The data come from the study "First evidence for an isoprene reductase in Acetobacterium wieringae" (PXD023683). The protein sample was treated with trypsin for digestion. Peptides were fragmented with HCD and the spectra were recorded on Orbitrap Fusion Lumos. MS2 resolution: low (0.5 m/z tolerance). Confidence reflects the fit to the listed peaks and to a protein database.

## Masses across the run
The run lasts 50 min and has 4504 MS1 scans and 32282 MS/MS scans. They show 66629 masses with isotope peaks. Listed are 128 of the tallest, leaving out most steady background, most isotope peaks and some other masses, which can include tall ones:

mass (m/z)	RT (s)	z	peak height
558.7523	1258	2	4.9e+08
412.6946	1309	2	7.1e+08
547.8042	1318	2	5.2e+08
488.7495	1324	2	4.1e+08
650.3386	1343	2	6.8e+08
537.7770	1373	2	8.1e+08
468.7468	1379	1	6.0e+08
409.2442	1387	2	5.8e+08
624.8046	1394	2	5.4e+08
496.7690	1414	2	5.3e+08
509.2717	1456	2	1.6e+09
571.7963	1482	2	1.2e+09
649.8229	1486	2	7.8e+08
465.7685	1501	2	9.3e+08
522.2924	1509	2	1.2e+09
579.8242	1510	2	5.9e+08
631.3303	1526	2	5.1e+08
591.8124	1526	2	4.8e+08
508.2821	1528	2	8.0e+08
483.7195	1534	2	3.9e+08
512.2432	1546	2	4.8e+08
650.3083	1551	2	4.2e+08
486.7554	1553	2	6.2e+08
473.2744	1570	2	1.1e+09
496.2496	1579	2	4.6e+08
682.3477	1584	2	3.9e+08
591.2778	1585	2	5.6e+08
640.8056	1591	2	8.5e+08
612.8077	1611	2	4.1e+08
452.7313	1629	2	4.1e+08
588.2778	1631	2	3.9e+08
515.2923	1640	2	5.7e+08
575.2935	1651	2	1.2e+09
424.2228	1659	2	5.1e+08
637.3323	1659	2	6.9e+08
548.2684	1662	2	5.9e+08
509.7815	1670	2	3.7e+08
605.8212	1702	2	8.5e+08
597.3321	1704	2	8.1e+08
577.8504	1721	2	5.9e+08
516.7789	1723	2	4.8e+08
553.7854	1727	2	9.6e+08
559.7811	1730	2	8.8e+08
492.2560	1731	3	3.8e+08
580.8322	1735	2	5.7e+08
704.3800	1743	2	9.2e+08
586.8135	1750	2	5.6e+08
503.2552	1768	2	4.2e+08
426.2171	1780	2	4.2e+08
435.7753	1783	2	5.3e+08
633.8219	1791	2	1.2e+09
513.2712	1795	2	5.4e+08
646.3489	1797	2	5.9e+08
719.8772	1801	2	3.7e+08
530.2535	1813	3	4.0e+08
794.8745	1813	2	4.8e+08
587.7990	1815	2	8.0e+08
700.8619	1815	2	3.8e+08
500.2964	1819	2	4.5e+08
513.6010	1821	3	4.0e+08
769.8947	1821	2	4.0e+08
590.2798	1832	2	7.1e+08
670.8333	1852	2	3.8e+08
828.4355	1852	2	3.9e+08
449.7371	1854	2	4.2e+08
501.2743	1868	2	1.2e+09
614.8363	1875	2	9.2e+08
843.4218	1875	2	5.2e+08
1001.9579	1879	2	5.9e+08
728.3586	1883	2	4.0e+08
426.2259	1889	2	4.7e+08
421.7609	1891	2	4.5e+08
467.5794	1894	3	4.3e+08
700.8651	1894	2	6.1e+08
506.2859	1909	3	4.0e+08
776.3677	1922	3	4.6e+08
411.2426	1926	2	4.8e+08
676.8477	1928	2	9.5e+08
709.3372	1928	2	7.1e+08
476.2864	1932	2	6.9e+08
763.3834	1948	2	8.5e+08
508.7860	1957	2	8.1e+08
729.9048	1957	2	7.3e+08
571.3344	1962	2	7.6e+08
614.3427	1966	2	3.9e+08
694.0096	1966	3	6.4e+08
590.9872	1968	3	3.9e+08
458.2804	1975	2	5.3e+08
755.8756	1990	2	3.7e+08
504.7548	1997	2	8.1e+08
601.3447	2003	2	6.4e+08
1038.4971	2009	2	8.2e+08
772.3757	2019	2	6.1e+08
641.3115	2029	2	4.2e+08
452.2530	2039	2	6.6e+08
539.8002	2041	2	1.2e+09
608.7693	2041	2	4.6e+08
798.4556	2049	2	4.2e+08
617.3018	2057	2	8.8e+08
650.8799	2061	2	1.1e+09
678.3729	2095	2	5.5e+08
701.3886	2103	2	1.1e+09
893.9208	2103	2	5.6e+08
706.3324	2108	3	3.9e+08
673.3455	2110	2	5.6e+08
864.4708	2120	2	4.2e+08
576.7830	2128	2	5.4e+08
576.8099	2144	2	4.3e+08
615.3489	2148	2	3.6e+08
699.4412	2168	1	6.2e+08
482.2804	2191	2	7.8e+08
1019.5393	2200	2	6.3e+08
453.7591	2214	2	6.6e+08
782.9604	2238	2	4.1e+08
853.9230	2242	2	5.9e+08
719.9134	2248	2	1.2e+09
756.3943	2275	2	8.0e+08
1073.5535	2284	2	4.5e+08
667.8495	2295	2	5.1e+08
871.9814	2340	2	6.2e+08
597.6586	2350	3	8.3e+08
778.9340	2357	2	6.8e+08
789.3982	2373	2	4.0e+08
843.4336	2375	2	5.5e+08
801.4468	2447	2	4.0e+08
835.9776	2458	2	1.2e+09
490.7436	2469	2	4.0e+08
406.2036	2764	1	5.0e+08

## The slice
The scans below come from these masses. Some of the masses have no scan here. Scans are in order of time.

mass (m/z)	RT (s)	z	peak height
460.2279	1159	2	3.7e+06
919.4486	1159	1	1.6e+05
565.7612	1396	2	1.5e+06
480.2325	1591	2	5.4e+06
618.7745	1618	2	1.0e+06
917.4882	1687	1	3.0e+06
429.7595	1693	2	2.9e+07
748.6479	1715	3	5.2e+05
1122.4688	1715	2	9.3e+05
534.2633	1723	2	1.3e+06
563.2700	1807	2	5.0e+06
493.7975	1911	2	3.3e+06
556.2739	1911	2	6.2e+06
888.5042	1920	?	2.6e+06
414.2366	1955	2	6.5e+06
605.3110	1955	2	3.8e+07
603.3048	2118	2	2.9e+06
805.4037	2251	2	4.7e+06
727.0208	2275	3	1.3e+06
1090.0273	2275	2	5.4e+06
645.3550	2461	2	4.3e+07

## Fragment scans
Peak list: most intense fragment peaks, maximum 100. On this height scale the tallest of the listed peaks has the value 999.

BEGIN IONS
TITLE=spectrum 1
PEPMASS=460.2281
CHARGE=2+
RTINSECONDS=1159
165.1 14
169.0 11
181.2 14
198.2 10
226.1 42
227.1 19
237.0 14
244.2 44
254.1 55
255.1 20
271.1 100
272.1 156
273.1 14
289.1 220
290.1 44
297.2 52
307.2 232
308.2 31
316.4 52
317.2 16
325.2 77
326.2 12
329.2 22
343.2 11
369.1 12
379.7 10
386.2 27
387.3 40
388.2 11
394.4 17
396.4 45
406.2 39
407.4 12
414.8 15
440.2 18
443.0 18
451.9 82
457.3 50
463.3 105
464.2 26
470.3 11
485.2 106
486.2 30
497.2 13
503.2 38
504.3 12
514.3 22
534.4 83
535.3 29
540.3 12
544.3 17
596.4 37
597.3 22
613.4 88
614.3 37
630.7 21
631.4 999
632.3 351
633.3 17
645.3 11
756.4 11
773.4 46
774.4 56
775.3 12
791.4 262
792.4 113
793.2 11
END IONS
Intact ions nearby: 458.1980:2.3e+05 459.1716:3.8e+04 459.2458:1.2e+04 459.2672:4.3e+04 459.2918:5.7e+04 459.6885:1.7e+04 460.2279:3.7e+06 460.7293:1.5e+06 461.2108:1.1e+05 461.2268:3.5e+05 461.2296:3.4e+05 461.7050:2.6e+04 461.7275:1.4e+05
Identified fragments:
307.2 → y2
406.2 → y3
463.3 → y4
534.4 → y5
631.4 → y6
316.4 → y6++
791.4 → y7
396.4 → y7++
289.1 → b2
386.2 → b3
457.3 → b4
514.3 → b5
613.4 → b6
773.4 → b7
774.4 → y7-NH3
271.1 → b2-H2O
272.1 → b2-NH3
596.4 → b6-NH3
407.4 → y3 isotope
464.2 → y4 isotope
535.3 → y5 isotope
632.3 → y6 isotope
775.3 → y7-NH3 isotope
792.4 → y7 isotope
Candidate: KC[+57.0215]PAGVC[+57.0215]K
Assignment confidence: 99%

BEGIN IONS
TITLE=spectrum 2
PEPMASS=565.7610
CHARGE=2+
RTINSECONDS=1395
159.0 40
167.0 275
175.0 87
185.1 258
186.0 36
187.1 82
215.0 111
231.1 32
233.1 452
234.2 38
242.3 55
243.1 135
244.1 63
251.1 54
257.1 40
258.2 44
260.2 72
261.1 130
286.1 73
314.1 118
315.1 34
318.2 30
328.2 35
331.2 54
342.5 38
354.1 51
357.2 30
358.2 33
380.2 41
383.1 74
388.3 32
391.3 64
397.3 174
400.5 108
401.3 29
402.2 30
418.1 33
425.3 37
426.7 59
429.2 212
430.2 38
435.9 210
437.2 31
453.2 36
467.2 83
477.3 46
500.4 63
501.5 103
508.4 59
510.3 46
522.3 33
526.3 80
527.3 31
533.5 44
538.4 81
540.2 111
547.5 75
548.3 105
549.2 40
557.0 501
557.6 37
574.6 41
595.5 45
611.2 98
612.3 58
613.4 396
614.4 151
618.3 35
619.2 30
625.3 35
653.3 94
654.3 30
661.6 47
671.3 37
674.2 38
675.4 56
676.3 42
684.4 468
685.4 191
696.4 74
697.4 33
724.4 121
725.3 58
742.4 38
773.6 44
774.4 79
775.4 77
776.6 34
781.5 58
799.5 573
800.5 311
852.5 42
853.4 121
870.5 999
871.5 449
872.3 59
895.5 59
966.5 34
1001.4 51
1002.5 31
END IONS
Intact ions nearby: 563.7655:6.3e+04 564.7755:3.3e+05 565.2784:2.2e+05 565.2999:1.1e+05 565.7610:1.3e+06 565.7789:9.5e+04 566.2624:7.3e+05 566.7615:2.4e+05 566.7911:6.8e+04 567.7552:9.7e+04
Identified fragments:
260.2 → y2
397.3 → y3
526.3 → y4
613.4 → y5
684.4 → y6
799.5 → y7
400.5 → y7++
870.5 → y8
435.9 → y8++
1001.4 → y9
501.5 → y9++
261.1 → b2
508.4 → y4-H2O
595.5 → y5-H2O
781.5 → y7-H2O
852.5 → y8-H2O
243.1 → b2-H2O
314.1 → b3-H2O
429.2 → b4-H2O
966.5 → b9-H2O
233.1 → a2
853.4 → y8-NH3 or b8-H2O
557.0 → p-H2O++
527.3 → y4 isotope
614.4 → y5 isotope
685.4 → y6 isotope
800.5 → y7 isotope
1002.5 → y9 isotope
Candidate: EMADASEHLK
Assignment confidence: 99%

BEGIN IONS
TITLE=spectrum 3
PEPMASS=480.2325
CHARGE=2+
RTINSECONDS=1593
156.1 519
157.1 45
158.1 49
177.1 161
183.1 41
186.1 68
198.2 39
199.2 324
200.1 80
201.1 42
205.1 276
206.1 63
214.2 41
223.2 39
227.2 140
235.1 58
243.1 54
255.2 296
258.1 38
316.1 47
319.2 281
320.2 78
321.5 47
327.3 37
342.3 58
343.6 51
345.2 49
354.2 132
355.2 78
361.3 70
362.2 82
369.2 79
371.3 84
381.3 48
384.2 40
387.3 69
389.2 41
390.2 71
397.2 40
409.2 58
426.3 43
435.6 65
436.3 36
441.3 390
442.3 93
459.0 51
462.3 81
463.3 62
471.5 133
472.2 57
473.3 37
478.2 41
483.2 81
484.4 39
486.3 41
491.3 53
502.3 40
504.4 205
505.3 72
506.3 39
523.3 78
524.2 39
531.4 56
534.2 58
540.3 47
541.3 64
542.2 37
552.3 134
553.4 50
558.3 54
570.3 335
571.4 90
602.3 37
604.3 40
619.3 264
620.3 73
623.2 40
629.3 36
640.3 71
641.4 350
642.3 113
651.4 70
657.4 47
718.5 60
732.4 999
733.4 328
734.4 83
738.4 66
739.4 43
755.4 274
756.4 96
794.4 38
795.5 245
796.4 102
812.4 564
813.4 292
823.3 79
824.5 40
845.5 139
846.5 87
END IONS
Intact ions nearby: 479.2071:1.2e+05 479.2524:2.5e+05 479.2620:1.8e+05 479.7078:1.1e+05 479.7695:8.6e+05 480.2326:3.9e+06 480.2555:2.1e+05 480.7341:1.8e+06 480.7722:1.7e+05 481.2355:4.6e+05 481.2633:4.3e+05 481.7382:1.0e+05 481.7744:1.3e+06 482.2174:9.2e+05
Identified fragments:
156.1 → y1
255.2 → y2
354.2 → y3
441.3 → y4
570.3 → y5
641.4 → y6
755.4 → y7
812.4 → y8
205.1 → b2
319.2 → b3
390.2 → b4
552.3 → y5-H2O
738.4 → y7-NH3
794.4 → y8-H2O
502.3 → b5-NH3
177.1 → a2
362.2 → a4
471.5 → p-H2O++
442.3 → y4 isotope
553.4 → y5-H2O isotope
571.4 → y5 isotope
642.3 → y6 isotope
756.4 → y7 isotope
813.4 → y8 isotope
Candidate: FGNAESVVH
Assignment confidence: 99%

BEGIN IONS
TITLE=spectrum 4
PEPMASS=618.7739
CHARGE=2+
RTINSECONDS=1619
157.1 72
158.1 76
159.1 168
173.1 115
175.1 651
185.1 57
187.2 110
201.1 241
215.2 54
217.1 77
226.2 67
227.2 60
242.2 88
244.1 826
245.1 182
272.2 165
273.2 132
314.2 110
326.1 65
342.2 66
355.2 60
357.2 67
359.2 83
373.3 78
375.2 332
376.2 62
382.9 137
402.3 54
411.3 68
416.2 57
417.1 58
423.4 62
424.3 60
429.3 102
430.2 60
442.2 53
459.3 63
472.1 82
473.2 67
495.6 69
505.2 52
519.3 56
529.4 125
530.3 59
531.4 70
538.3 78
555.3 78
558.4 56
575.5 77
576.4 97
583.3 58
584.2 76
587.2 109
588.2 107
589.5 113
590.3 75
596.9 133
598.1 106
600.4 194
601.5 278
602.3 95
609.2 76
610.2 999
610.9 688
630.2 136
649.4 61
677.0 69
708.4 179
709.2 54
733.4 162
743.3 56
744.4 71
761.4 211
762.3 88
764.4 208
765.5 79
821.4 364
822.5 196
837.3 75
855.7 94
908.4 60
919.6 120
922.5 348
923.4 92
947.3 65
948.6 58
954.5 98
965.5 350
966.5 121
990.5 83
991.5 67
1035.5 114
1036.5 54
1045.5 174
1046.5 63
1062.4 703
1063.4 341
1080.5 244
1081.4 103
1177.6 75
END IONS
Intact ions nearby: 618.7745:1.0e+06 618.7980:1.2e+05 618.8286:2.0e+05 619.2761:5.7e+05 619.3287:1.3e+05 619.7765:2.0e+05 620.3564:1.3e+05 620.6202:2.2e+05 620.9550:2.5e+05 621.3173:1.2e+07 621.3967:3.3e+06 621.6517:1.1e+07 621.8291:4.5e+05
Identified fragments:
175.1 → y1
708.4 → y5
908.4 → y7
965.5 → y8
1080.5 → y9
272.2 → b2
529.4 → b5
630.2 → b6
761.4 → b7
1062.4 → b9
157.1 → y1-H2O
158.1 → y1-NH3
459.3 → y3-NH3
743.3 → b7-H2O
744.4 → b7-NH3
1045.5 → b9-NH3
244.1 → a2
733.4 → a7
610.2 → p-H2O++
159.1 → immonium W
530.3 → b5 isotope
709.2 → y5 isotope
762.3 → b7 isotope
966.5 → y8 isotope
1046.5 → b9-NH3 isotope
1063.4 → b9 isotope
1081.4 → y9 isotope
Candidate: RDGAETMWDR
Assignment confidence: 99%

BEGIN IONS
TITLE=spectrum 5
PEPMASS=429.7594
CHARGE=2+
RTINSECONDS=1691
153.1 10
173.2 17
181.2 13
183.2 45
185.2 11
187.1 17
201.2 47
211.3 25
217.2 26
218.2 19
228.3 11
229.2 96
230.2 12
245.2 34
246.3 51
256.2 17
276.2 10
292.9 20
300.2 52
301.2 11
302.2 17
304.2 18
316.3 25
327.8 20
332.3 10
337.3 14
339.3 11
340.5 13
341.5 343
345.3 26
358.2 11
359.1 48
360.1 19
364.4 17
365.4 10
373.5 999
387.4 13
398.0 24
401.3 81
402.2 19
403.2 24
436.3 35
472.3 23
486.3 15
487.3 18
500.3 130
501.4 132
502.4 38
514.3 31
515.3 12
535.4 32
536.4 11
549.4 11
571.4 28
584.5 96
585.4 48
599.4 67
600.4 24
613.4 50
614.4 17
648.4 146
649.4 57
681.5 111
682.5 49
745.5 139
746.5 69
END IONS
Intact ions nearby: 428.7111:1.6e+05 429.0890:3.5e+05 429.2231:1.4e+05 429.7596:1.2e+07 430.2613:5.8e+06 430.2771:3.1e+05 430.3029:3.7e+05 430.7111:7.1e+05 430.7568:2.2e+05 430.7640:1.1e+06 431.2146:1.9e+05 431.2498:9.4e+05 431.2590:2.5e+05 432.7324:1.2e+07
Identified fragments:
245.2 → b2
217.2 → a2
345.3 → a3
373.5 → y3 or b3
Candidate: MIKLEPK
Assignment confidence: 35%
Lower-ranked matches: LPM[+15.9949]GVVVK (prob. 30%)
Different peptides fit this precursor.

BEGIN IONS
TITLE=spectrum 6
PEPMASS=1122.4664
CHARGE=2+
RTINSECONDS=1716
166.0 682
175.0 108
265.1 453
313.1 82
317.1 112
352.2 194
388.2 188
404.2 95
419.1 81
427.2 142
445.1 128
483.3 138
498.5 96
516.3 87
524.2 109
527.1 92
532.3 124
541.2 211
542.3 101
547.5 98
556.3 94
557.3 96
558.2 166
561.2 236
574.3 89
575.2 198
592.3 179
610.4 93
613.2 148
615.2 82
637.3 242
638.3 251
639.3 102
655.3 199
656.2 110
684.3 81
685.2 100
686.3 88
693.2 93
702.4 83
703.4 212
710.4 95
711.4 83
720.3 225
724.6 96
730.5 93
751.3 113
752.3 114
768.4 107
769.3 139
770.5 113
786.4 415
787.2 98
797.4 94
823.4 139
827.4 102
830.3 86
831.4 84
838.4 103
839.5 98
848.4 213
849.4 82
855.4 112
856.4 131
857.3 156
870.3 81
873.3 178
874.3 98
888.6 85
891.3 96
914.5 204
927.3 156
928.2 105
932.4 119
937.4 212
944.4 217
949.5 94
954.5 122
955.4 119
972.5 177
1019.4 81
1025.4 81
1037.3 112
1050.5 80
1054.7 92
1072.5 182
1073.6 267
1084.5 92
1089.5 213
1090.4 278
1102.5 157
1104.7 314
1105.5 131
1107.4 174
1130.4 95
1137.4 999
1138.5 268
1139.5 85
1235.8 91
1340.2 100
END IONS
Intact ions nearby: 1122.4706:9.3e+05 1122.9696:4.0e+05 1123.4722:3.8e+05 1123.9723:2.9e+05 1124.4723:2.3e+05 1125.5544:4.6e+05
Identified fragments:
166.0 → y1
265.1 → y2
352.2 → y3
483.3 → y4
1137.4 → y10
317.1 → b3
388.2 → b4
445.1 → b5
592.3 → b6
720.3 → b7
848.4 → b8
949.5 → b9
1107.4 → b11
693.2 → y6-H2O
427.2 → b5-H2O
574.3 → b6-H2O
575.2 → b6-NH3
702.4 → b7-H2O
830.3 → b8-H2O
932.4 → b9-NH3
1019.4 → b10-NH3
1089.5 → b11-H2O
175.0 → a2
849.4 → b8 isotope
1138.5 → y10 isotope
Candidate: DSNAGFQQTSAPQSNNNMSVM[+15.9949]
Assignment confidence: 99%

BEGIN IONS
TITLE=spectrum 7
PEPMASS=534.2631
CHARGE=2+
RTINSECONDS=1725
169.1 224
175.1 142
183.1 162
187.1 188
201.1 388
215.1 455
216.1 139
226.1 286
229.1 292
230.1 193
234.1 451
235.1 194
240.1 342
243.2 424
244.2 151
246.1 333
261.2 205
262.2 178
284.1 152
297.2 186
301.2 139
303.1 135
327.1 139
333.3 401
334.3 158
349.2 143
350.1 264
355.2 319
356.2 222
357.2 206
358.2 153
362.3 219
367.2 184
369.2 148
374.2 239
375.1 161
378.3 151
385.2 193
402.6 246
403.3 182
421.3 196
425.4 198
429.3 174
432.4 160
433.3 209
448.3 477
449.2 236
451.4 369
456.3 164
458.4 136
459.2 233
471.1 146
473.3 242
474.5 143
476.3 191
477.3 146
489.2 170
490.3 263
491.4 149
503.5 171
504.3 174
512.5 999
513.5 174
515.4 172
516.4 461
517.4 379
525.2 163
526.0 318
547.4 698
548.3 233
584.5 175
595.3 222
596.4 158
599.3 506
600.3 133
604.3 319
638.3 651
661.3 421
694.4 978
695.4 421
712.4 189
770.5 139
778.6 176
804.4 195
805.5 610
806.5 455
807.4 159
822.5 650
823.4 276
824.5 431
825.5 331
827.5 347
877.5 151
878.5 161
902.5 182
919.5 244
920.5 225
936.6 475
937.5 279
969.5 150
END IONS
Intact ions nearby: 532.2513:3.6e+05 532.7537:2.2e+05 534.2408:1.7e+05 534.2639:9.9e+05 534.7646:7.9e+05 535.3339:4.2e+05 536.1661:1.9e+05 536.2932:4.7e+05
Identified fragments:
234.1 → y2
333.3 → y3
448.3 → y4
547.4 → y5
694.4 → y6
822.5 → y7
936.6 → y8
246.1 → b2
374.2 → b3
804.4 → y7-H2O
919.5 → y8-NH3
229.1 → b2-NH3
504.3 → b4-NH3
548.3 → y5 isotope
695.4 → y6 isotope
823.4 → y7 isotope
937.5 → y8 isotope
Candidate: MNQFVDVSK
Assignment confidence: 99%

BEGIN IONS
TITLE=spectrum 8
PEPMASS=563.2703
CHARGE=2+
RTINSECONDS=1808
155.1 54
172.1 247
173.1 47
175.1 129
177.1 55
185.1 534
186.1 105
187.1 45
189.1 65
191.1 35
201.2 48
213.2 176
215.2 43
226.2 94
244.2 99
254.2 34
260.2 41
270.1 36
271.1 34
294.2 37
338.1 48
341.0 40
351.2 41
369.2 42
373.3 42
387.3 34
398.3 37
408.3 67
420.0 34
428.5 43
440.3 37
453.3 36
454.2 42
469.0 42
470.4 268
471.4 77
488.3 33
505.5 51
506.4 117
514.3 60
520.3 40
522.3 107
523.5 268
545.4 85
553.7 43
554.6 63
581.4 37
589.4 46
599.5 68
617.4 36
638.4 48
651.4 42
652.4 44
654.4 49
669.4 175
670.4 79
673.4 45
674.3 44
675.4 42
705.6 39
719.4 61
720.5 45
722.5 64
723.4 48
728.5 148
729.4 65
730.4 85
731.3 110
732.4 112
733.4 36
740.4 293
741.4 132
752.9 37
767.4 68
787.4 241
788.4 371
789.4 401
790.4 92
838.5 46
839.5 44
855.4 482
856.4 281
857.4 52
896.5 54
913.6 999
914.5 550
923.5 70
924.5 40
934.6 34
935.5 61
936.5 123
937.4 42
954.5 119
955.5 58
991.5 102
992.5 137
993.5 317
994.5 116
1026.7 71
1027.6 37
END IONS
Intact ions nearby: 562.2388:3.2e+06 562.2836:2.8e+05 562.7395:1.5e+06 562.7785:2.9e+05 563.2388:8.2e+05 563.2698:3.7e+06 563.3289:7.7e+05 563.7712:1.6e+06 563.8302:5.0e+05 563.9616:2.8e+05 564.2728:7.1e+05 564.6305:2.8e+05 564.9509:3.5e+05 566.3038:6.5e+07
Identified fragments:
294.2 → y2
351.2 → y3
408.3 → y4
522.3 → y5
669.4 → y6
740.4 → y7
855.4 → y8
954.5 → y9
172.1 → b2
936.5 → y9-H2O
155.1 → b2-NH3
254.2 → b3-NH3
369.2 → b4-NH3
440.3 → b5-NH3
670.4 → y6 isotope
741.4 → y7 isotope
856.4 → y8 isotope
955.5 → y9 isotope
Candidate: GNVDAFNGGFK
Assignment confidence: 98%

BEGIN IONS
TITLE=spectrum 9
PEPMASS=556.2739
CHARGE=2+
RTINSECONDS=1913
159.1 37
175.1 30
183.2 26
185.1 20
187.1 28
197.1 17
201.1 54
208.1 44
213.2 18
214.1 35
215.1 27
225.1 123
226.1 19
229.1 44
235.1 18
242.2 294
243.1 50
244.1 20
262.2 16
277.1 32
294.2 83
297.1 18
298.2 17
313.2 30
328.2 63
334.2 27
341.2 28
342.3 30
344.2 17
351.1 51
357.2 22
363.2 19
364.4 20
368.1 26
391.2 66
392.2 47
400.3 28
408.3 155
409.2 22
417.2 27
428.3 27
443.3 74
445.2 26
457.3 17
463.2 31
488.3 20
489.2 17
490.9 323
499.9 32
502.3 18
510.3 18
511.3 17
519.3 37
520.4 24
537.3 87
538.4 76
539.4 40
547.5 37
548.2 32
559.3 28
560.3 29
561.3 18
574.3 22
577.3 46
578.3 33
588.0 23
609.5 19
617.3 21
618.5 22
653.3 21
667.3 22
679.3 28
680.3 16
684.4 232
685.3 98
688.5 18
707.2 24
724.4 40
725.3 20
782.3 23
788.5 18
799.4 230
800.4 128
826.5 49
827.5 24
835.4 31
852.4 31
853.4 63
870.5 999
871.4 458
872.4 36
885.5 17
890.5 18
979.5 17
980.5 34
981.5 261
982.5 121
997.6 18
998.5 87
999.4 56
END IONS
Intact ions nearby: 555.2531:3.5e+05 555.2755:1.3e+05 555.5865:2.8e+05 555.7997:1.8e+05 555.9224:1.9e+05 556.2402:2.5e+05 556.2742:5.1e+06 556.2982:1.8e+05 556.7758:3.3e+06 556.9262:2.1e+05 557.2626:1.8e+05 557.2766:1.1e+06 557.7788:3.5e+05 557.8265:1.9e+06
Identified fragments:
294.2 → y2
408.3 → y3
537.3 → y4
684.4 → y5
799.4 → y6
870.5 → y7
998.5 → y8
242.2 → b2
313.2 → b3
428.3 → b4
277.1 → y2-NH3
519.3 → y4-H2O
782.3 → y6-NH3
852.4 → y7-H2O
853.4 → y7-NH3
980.5 → y8-H2O
981.5 → y8-NH3
490.9 → y8-H2O++
225.1 → b2-NH3
214.1 → a2
409.2 → y3 isotope
685.3 → y5 isotope
871.4 → y7 isotope
982.5 → y8-NH3 isotope
999.4 → y8 isotope
Candidate: LQADFENFK
Assignment confidence: 99%

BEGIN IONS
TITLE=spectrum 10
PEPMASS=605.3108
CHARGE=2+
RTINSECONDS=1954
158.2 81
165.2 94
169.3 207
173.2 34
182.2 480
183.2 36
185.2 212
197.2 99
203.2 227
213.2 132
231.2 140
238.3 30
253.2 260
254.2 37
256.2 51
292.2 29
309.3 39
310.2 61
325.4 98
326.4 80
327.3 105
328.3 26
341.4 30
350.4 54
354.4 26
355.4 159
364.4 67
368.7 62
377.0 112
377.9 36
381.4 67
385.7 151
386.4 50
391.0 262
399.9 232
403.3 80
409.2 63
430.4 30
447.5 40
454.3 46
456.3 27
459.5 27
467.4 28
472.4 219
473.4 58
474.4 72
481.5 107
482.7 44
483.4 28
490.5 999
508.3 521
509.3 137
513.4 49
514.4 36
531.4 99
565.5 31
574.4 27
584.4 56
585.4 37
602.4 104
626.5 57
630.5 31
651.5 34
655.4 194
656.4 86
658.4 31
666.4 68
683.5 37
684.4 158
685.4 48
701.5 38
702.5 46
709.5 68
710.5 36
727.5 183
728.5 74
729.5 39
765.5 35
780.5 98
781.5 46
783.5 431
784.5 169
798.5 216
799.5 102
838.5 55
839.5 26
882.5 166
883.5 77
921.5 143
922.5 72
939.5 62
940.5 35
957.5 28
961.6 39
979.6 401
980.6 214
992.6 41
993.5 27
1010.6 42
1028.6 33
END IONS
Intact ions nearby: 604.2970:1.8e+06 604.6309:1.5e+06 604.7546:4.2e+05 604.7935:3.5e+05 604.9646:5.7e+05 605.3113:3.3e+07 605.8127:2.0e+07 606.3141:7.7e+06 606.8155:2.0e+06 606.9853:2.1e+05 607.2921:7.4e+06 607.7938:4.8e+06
Identified fragments:
182.2 → y1
253.2 → y2
508.3 → y5
655.4 → y6
783.5 → y7
882.5 → y8
979.6 → y9
490.5 → y9++
231.2 → b2
702.5 → b6
957.5 → b9
1028.6 → b10
765.5 → y7-H2O
961.6 → y9-H2O
481.5 → y9-H2O++
213.2 → b2-H2O
310.2 → b3-H2O
684.4 → b6-H2O
838.5 → b8-H2O
939.5 → b9-H2O
1010.6 → b10-H2O
203.2 → a2
509.3 → y5 isotope
656.4 → y6 isotope
784.5 → y7 isotope
883.5 → y8 isotope
980.6 → y9 isotope
Candidate: ETPVKFPGTAY
Assignment confidence: 99%

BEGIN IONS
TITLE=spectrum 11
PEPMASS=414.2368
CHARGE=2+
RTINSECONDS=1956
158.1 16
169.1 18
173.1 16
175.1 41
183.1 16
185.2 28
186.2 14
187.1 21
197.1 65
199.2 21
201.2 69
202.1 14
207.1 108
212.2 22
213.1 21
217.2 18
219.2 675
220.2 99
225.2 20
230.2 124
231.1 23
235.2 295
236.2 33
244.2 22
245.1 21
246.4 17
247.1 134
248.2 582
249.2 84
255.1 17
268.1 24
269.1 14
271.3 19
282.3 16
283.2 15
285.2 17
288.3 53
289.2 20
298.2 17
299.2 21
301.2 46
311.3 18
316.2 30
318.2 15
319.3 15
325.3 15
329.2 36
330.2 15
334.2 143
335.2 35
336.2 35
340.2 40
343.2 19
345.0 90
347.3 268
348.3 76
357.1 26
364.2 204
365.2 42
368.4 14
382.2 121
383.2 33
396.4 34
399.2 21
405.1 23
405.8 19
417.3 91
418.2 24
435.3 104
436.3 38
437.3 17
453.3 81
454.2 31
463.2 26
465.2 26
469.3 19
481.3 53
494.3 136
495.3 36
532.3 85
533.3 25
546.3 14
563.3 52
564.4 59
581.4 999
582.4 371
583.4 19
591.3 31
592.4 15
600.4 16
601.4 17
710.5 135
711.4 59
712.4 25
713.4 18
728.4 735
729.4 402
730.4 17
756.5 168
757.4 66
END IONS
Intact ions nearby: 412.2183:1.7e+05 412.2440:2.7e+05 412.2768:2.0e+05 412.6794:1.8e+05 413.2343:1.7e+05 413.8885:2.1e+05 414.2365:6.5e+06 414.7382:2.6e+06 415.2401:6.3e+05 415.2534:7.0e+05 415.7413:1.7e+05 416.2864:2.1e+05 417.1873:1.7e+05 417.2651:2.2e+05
Identified fragments:
248.2 → y2
347.3 → y3
494.3 → y4
581.4 → y5
728.4 → y6
247.1 → b2
334.2 → b3
481.3 → b4
329.2 → y3-H2O
564.4 → y5-NH3
710.5 → y6-H2O
316.2 → b3-H2O
463.2 → b4-H2O
219.2 → a2
453.3 → a4
230.2 → y2-H2O or b2-NH3
495.3 → y4 isotope
582.4 → y5 isotope
729.4 → y6 isotope
Candidate: VFSFVTK
Assignment confidence: 85%

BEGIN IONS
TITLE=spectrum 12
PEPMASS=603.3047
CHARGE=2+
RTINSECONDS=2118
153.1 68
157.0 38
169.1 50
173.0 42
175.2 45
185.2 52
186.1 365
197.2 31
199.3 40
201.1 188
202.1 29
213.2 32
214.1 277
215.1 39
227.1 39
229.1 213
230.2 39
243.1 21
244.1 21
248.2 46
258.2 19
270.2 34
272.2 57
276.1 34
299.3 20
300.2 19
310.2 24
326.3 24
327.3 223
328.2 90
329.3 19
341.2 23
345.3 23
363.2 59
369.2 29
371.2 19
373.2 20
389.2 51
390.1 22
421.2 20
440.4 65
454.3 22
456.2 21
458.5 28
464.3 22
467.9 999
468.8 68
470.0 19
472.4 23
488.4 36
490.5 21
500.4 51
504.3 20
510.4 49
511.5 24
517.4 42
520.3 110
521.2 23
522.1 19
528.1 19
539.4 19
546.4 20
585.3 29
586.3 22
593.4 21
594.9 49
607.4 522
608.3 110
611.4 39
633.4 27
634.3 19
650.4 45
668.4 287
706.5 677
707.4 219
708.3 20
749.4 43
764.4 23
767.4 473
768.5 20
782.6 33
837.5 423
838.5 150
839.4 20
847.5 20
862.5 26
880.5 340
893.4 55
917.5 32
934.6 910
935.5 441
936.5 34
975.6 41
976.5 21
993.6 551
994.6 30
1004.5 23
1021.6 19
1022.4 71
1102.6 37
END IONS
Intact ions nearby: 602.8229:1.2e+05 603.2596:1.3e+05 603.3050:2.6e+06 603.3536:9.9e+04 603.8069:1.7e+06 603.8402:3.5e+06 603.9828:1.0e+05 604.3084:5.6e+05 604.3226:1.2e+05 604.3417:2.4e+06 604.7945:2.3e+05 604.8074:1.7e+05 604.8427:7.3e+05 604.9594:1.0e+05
Identified fragments:
175.2 → y1
276.1 → y2
389.2 → y3
520.3 → y4
607.4 → y5
706.5 → y6
837.5 → y7
934.6 → y8
467.9 → y8++
173.0 → b2
272.2 → b3
369.2 → b4
500.4 → b5
668.4 → b7-H2O
341.2 → a4
521.2 → y4 isotope
608.3 → y5 isotope
707.4 → y6 isotope
838.5 → y7 isotope
935.5 → y8 isotope
Candidate: GDVPMVSMITR
Assignment confidence: 99%

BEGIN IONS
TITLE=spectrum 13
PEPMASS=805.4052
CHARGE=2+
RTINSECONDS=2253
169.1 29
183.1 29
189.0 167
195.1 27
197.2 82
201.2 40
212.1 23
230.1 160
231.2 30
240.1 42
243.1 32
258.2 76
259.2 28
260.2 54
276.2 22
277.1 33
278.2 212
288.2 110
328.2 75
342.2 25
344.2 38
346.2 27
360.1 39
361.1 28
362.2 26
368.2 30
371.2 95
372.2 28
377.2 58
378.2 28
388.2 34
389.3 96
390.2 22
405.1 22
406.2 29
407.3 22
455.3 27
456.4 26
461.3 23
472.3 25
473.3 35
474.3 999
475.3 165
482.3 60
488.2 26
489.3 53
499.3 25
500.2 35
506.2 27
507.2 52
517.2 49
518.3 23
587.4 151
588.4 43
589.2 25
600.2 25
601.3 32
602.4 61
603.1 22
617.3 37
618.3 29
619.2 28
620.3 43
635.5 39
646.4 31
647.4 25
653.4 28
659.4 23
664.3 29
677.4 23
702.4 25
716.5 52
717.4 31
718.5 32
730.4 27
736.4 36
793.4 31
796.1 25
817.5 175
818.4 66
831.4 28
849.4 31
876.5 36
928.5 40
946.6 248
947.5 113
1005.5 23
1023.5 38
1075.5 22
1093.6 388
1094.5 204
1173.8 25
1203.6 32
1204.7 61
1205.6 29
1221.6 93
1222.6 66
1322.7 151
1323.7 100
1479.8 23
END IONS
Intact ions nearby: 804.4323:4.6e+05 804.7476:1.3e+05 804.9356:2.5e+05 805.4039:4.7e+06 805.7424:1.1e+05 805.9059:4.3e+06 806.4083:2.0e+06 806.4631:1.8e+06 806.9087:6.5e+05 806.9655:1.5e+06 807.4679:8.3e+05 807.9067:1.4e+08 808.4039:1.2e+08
Identified fragments:
278.2 → y2
377.2 → y3
474.3 → y4
587.4 → y5
716.5 → y6
817.5 → y7
946.6 → y8
1093.6 → y9
1221.6 → y10
1322.7 → y11
189.0 → b2
288.2 → b3
389.3 → b4
517.2 → b5
664.3 → b6
793.4 → b7
1023.5 → b9
928.5 → y8-H2O
1075.5 → y9-H2O
1203.6 → y10-H2O
1204.7 → y10-NH3
371.2 → b4-H2O
499.3 → b5-H2O
500.2 → b5-NH3
646.4 → b6-H2O
876.5 → b8-H2O
1005.5 → b9-H2O
489.3 → a5
390.2 → b4 isotope
475.3 → y4 isotope
588.4 → y5 isotope
717.4 → y6 isotope
818.4 → y7 isotope
947.5 → y8 isotope
1094.5 → y9 isotope
1222.6 → y10 isotope
1323.7 → y11 isotope
Candidate: MGVTQFETEIPVMK
Assignment confidence: 99%

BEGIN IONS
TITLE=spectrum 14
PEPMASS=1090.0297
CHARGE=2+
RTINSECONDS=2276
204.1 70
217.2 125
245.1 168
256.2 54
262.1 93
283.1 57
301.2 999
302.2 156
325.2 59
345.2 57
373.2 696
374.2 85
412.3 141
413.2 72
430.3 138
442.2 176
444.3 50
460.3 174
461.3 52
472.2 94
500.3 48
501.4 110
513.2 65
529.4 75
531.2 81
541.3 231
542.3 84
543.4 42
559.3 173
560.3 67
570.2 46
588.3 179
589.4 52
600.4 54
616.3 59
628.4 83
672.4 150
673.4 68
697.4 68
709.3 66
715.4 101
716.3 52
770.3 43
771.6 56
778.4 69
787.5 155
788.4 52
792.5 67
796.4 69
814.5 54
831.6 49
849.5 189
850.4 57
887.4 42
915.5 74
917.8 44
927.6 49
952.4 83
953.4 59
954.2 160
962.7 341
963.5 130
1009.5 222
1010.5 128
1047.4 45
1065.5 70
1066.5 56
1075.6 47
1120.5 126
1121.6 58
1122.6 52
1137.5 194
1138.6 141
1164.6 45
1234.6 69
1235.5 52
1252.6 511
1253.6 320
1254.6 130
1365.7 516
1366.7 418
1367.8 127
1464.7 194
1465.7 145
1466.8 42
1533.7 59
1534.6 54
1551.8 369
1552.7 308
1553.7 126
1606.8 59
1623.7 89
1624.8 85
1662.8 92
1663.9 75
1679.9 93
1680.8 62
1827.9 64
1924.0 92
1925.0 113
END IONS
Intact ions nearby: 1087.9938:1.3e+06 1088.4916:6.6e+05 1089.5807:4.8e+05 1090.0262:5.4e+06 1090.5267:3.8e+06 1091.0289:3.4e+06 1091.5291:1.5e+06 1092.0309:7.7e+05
Identified fragments:
204.1 → y2
301.2 → y3
430.3 → y4
501.4 → y5
588.3 → y6
792.5 → y8
849.5 → y9
1009.5 → y10
1137.5 → y11
1252.6 → y12
1365.7 → y13
1464.7 → y14
1551.8 → y15
1679.9 → y16
1924.0 → y18
962.7 → y18++
256.2 → b3
500.3 → b5
628.4 → b6
715.4 → b7
814.5 → b8
927.6 → b9
412.3 → y4-H2O
570.2 → y6-H2O
1120.5 → y11-NH3
1234.6 → y12-H2O
1533.7 → y15-H2O
1662.8 → y16-NH3
697.4 → b7-H2O
796.4 → b8-H2O
325.2 → a4
600.4 → a6
589.4 → y6 isotope
716.3 → b7 isotope
850.4 → y9 isotope
1010.5 → y10 isotope
1121.6 → y11-NH3 isotope
1138.6 → y11 isotope
1253.6 → y12 isotope
1366.7 → y13 isotope
1465.7 → y14 isotope
1534.6 → y15-H2O isotope
1552.7 → y15 isotope
1663.9 → y16-NH3 isotope
1680.8 → y16 isotope
1925.0 → y18 isotope
Candidate: VGVPFQSVIDQC[+57.0215]GGFSAEPGK
Assignment confidence: 99%

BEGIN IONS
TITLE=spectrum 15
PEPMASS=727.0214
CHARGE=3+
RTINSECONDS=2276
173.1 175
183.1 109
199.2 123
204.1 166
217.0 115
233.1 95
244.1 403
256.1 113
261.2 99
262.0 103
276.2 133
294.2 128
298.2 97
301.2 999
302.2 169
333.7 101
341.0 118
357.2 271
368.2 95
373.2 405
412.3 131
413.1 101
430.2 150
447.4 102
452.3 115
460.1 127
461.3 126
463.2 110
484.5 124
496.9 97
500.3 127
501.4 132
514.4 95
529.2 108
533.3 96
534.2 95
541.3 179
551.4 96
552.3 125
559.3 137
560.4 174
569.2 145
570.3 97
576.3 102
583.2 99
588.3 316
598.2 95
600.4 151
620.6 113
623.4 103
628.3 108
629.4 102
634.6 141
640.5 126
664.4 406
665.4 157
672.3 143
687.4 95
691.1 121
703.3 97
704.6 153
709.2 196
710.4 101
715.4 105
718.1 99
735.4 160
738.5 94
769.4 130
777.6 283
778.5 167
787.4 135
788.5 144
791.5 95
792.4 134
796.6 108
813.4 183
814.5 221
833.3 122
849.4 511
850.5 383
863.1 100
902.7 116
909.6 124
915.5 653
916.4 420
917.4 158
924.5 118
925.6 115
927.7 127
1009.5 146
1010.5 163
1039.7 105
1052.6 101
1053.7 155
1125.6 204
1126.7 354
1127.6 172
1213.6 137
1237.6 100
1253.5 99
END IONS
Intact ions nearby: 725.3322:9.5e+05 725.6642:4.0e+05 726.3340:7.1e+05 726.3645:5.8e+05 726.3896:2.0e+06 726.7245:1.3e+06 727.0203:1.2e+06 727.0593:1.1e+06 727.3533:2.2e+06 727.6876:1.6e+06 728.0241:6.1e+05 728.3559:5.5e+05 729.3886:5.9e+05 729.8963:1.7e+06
Same neutral mass as scan 14, in a different charge state and at about the same time. The peaks in common include scan 14's y2, y3, y4, y5, y6, y8, y9 and y10.
Identified fragments:
204.1 → y2
301.2 → y3
430.2 → y4
501.4 → y5
588.3 → y6
735.4 → y7
792.4 → y8
849.4 → y9
1009.5 → y10
569.2 → y11++
256.1 → b3
500.3 → b5
628.3 → b6
715.4 → b7
814.5 → b8
796.6 → b15++
412.3 → y4-H2O
600.4 → a6
687.4 → a7
Candidate: VGVPFQSVIDQC[+57.0215]GGFSAEPGK
Assignment confidence: 99%

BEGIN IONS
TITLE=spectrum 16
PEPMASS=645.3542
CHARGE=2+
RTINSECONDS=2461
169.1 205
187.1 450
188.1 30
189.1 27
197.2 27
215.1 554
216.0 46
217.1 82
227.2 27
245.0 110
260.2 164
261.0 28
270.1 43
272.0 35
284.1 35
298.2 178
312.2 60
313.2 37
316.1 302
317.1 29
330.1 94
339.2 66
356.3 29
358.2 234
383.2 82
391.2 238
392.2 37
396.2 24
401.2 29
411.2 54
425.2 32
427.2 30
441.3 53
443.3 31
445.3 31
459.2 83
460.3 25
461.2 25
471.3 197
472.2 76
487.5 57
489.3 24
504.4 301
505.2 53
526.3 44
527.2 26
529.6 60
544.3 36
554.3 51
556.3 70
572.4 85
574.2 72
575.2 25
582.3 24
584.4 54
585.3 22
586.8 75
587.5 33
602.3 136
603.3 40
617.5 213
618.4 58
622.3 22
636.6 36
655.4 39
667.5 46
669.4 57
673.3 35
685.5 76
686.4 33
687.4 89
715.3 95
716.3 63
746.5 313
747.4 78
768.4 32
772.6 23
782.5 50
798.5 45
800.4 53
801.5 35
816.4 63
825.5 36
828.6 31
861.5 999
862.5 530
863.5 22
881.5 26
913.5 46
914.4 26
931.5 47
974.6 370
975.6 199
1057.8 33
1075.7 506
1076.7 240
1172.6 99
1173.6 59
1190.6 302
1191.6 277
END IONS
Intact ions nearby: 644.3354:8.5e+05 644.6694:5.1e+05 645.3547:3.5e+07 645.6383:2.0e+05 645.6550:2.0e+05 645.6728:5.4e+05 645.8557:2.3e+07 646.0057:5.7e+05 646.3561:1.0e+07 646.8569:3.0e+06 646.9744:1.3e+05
Identified fragments:
260.2 → y2
391.2 → y3
504.4 → y4
617.5 → y5
746.5 → y6
861.5 → y7
974.6 → y8
1075.7 → y9
1190.6 → y10
215.1 → b2
316.1 → b3
544.3 → b5
673.3 → b6
1172.6 → y10-H2O
197.2 → b2-H2O
298.2 → b3-H2O
411.2 → b4-H2O
526.3 → b5-H2O
655.4 → b6-H2O
768.4 → b7-H2O
881.5 → b8-H2O
187.1 → a2
401.2 → a4
392.2 → y3 isotope
505.2 → y4 isotope
618.4 → y5 isotope
747.4 → y6 isotope
862.5 → y7 isotope
975.6 → y8 isotope
1076.7 → y9 isotope
1191.6 → y10 isotope
Candidate: VDTLDEILMIK
Assignment confidence: 99%

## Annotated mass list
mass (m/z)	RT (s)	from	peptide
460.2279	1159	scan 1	KC[+57.0215]PAGVC[+57.0215]K
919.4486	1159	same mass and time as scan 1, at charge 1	KC[+57.0215]PAGVC[+57.0215]K
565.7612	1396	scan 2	EMADASEHLK
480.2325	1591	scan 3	FGNAESVVH
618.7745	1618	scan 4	RDGAETMWDR
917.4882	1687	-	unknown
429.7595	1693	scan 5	MIKLEPK (only a guess)
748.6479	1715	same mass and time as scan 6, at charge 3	DSNAGFQQTSAPQSNNNMSVM[+15.9949]
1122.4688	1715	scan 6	DSNAGFQQTSAPQSNNNMSVM[+15.9949]
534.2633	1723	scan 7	MNQFVDVSK
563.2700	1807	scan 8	GNVDAFNGGFK
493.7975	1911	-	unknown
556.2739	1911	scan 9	LQADFENFK
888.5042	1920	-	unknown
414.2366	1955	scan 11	VFSFVTK
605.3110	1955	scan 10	ETPVKFPGTAY
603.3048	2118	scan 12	GDVPMVSMITR
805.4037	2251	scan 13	MGVTQFETEIPVMK
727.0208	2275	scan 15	VGVPFQSVIDQC[+57.0215]GGFSAEPGK
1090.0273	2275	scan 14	VGVPFQSVIDQC[+57.0215]GGFSAEPGK
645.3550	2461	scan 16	VDTLDEILMIK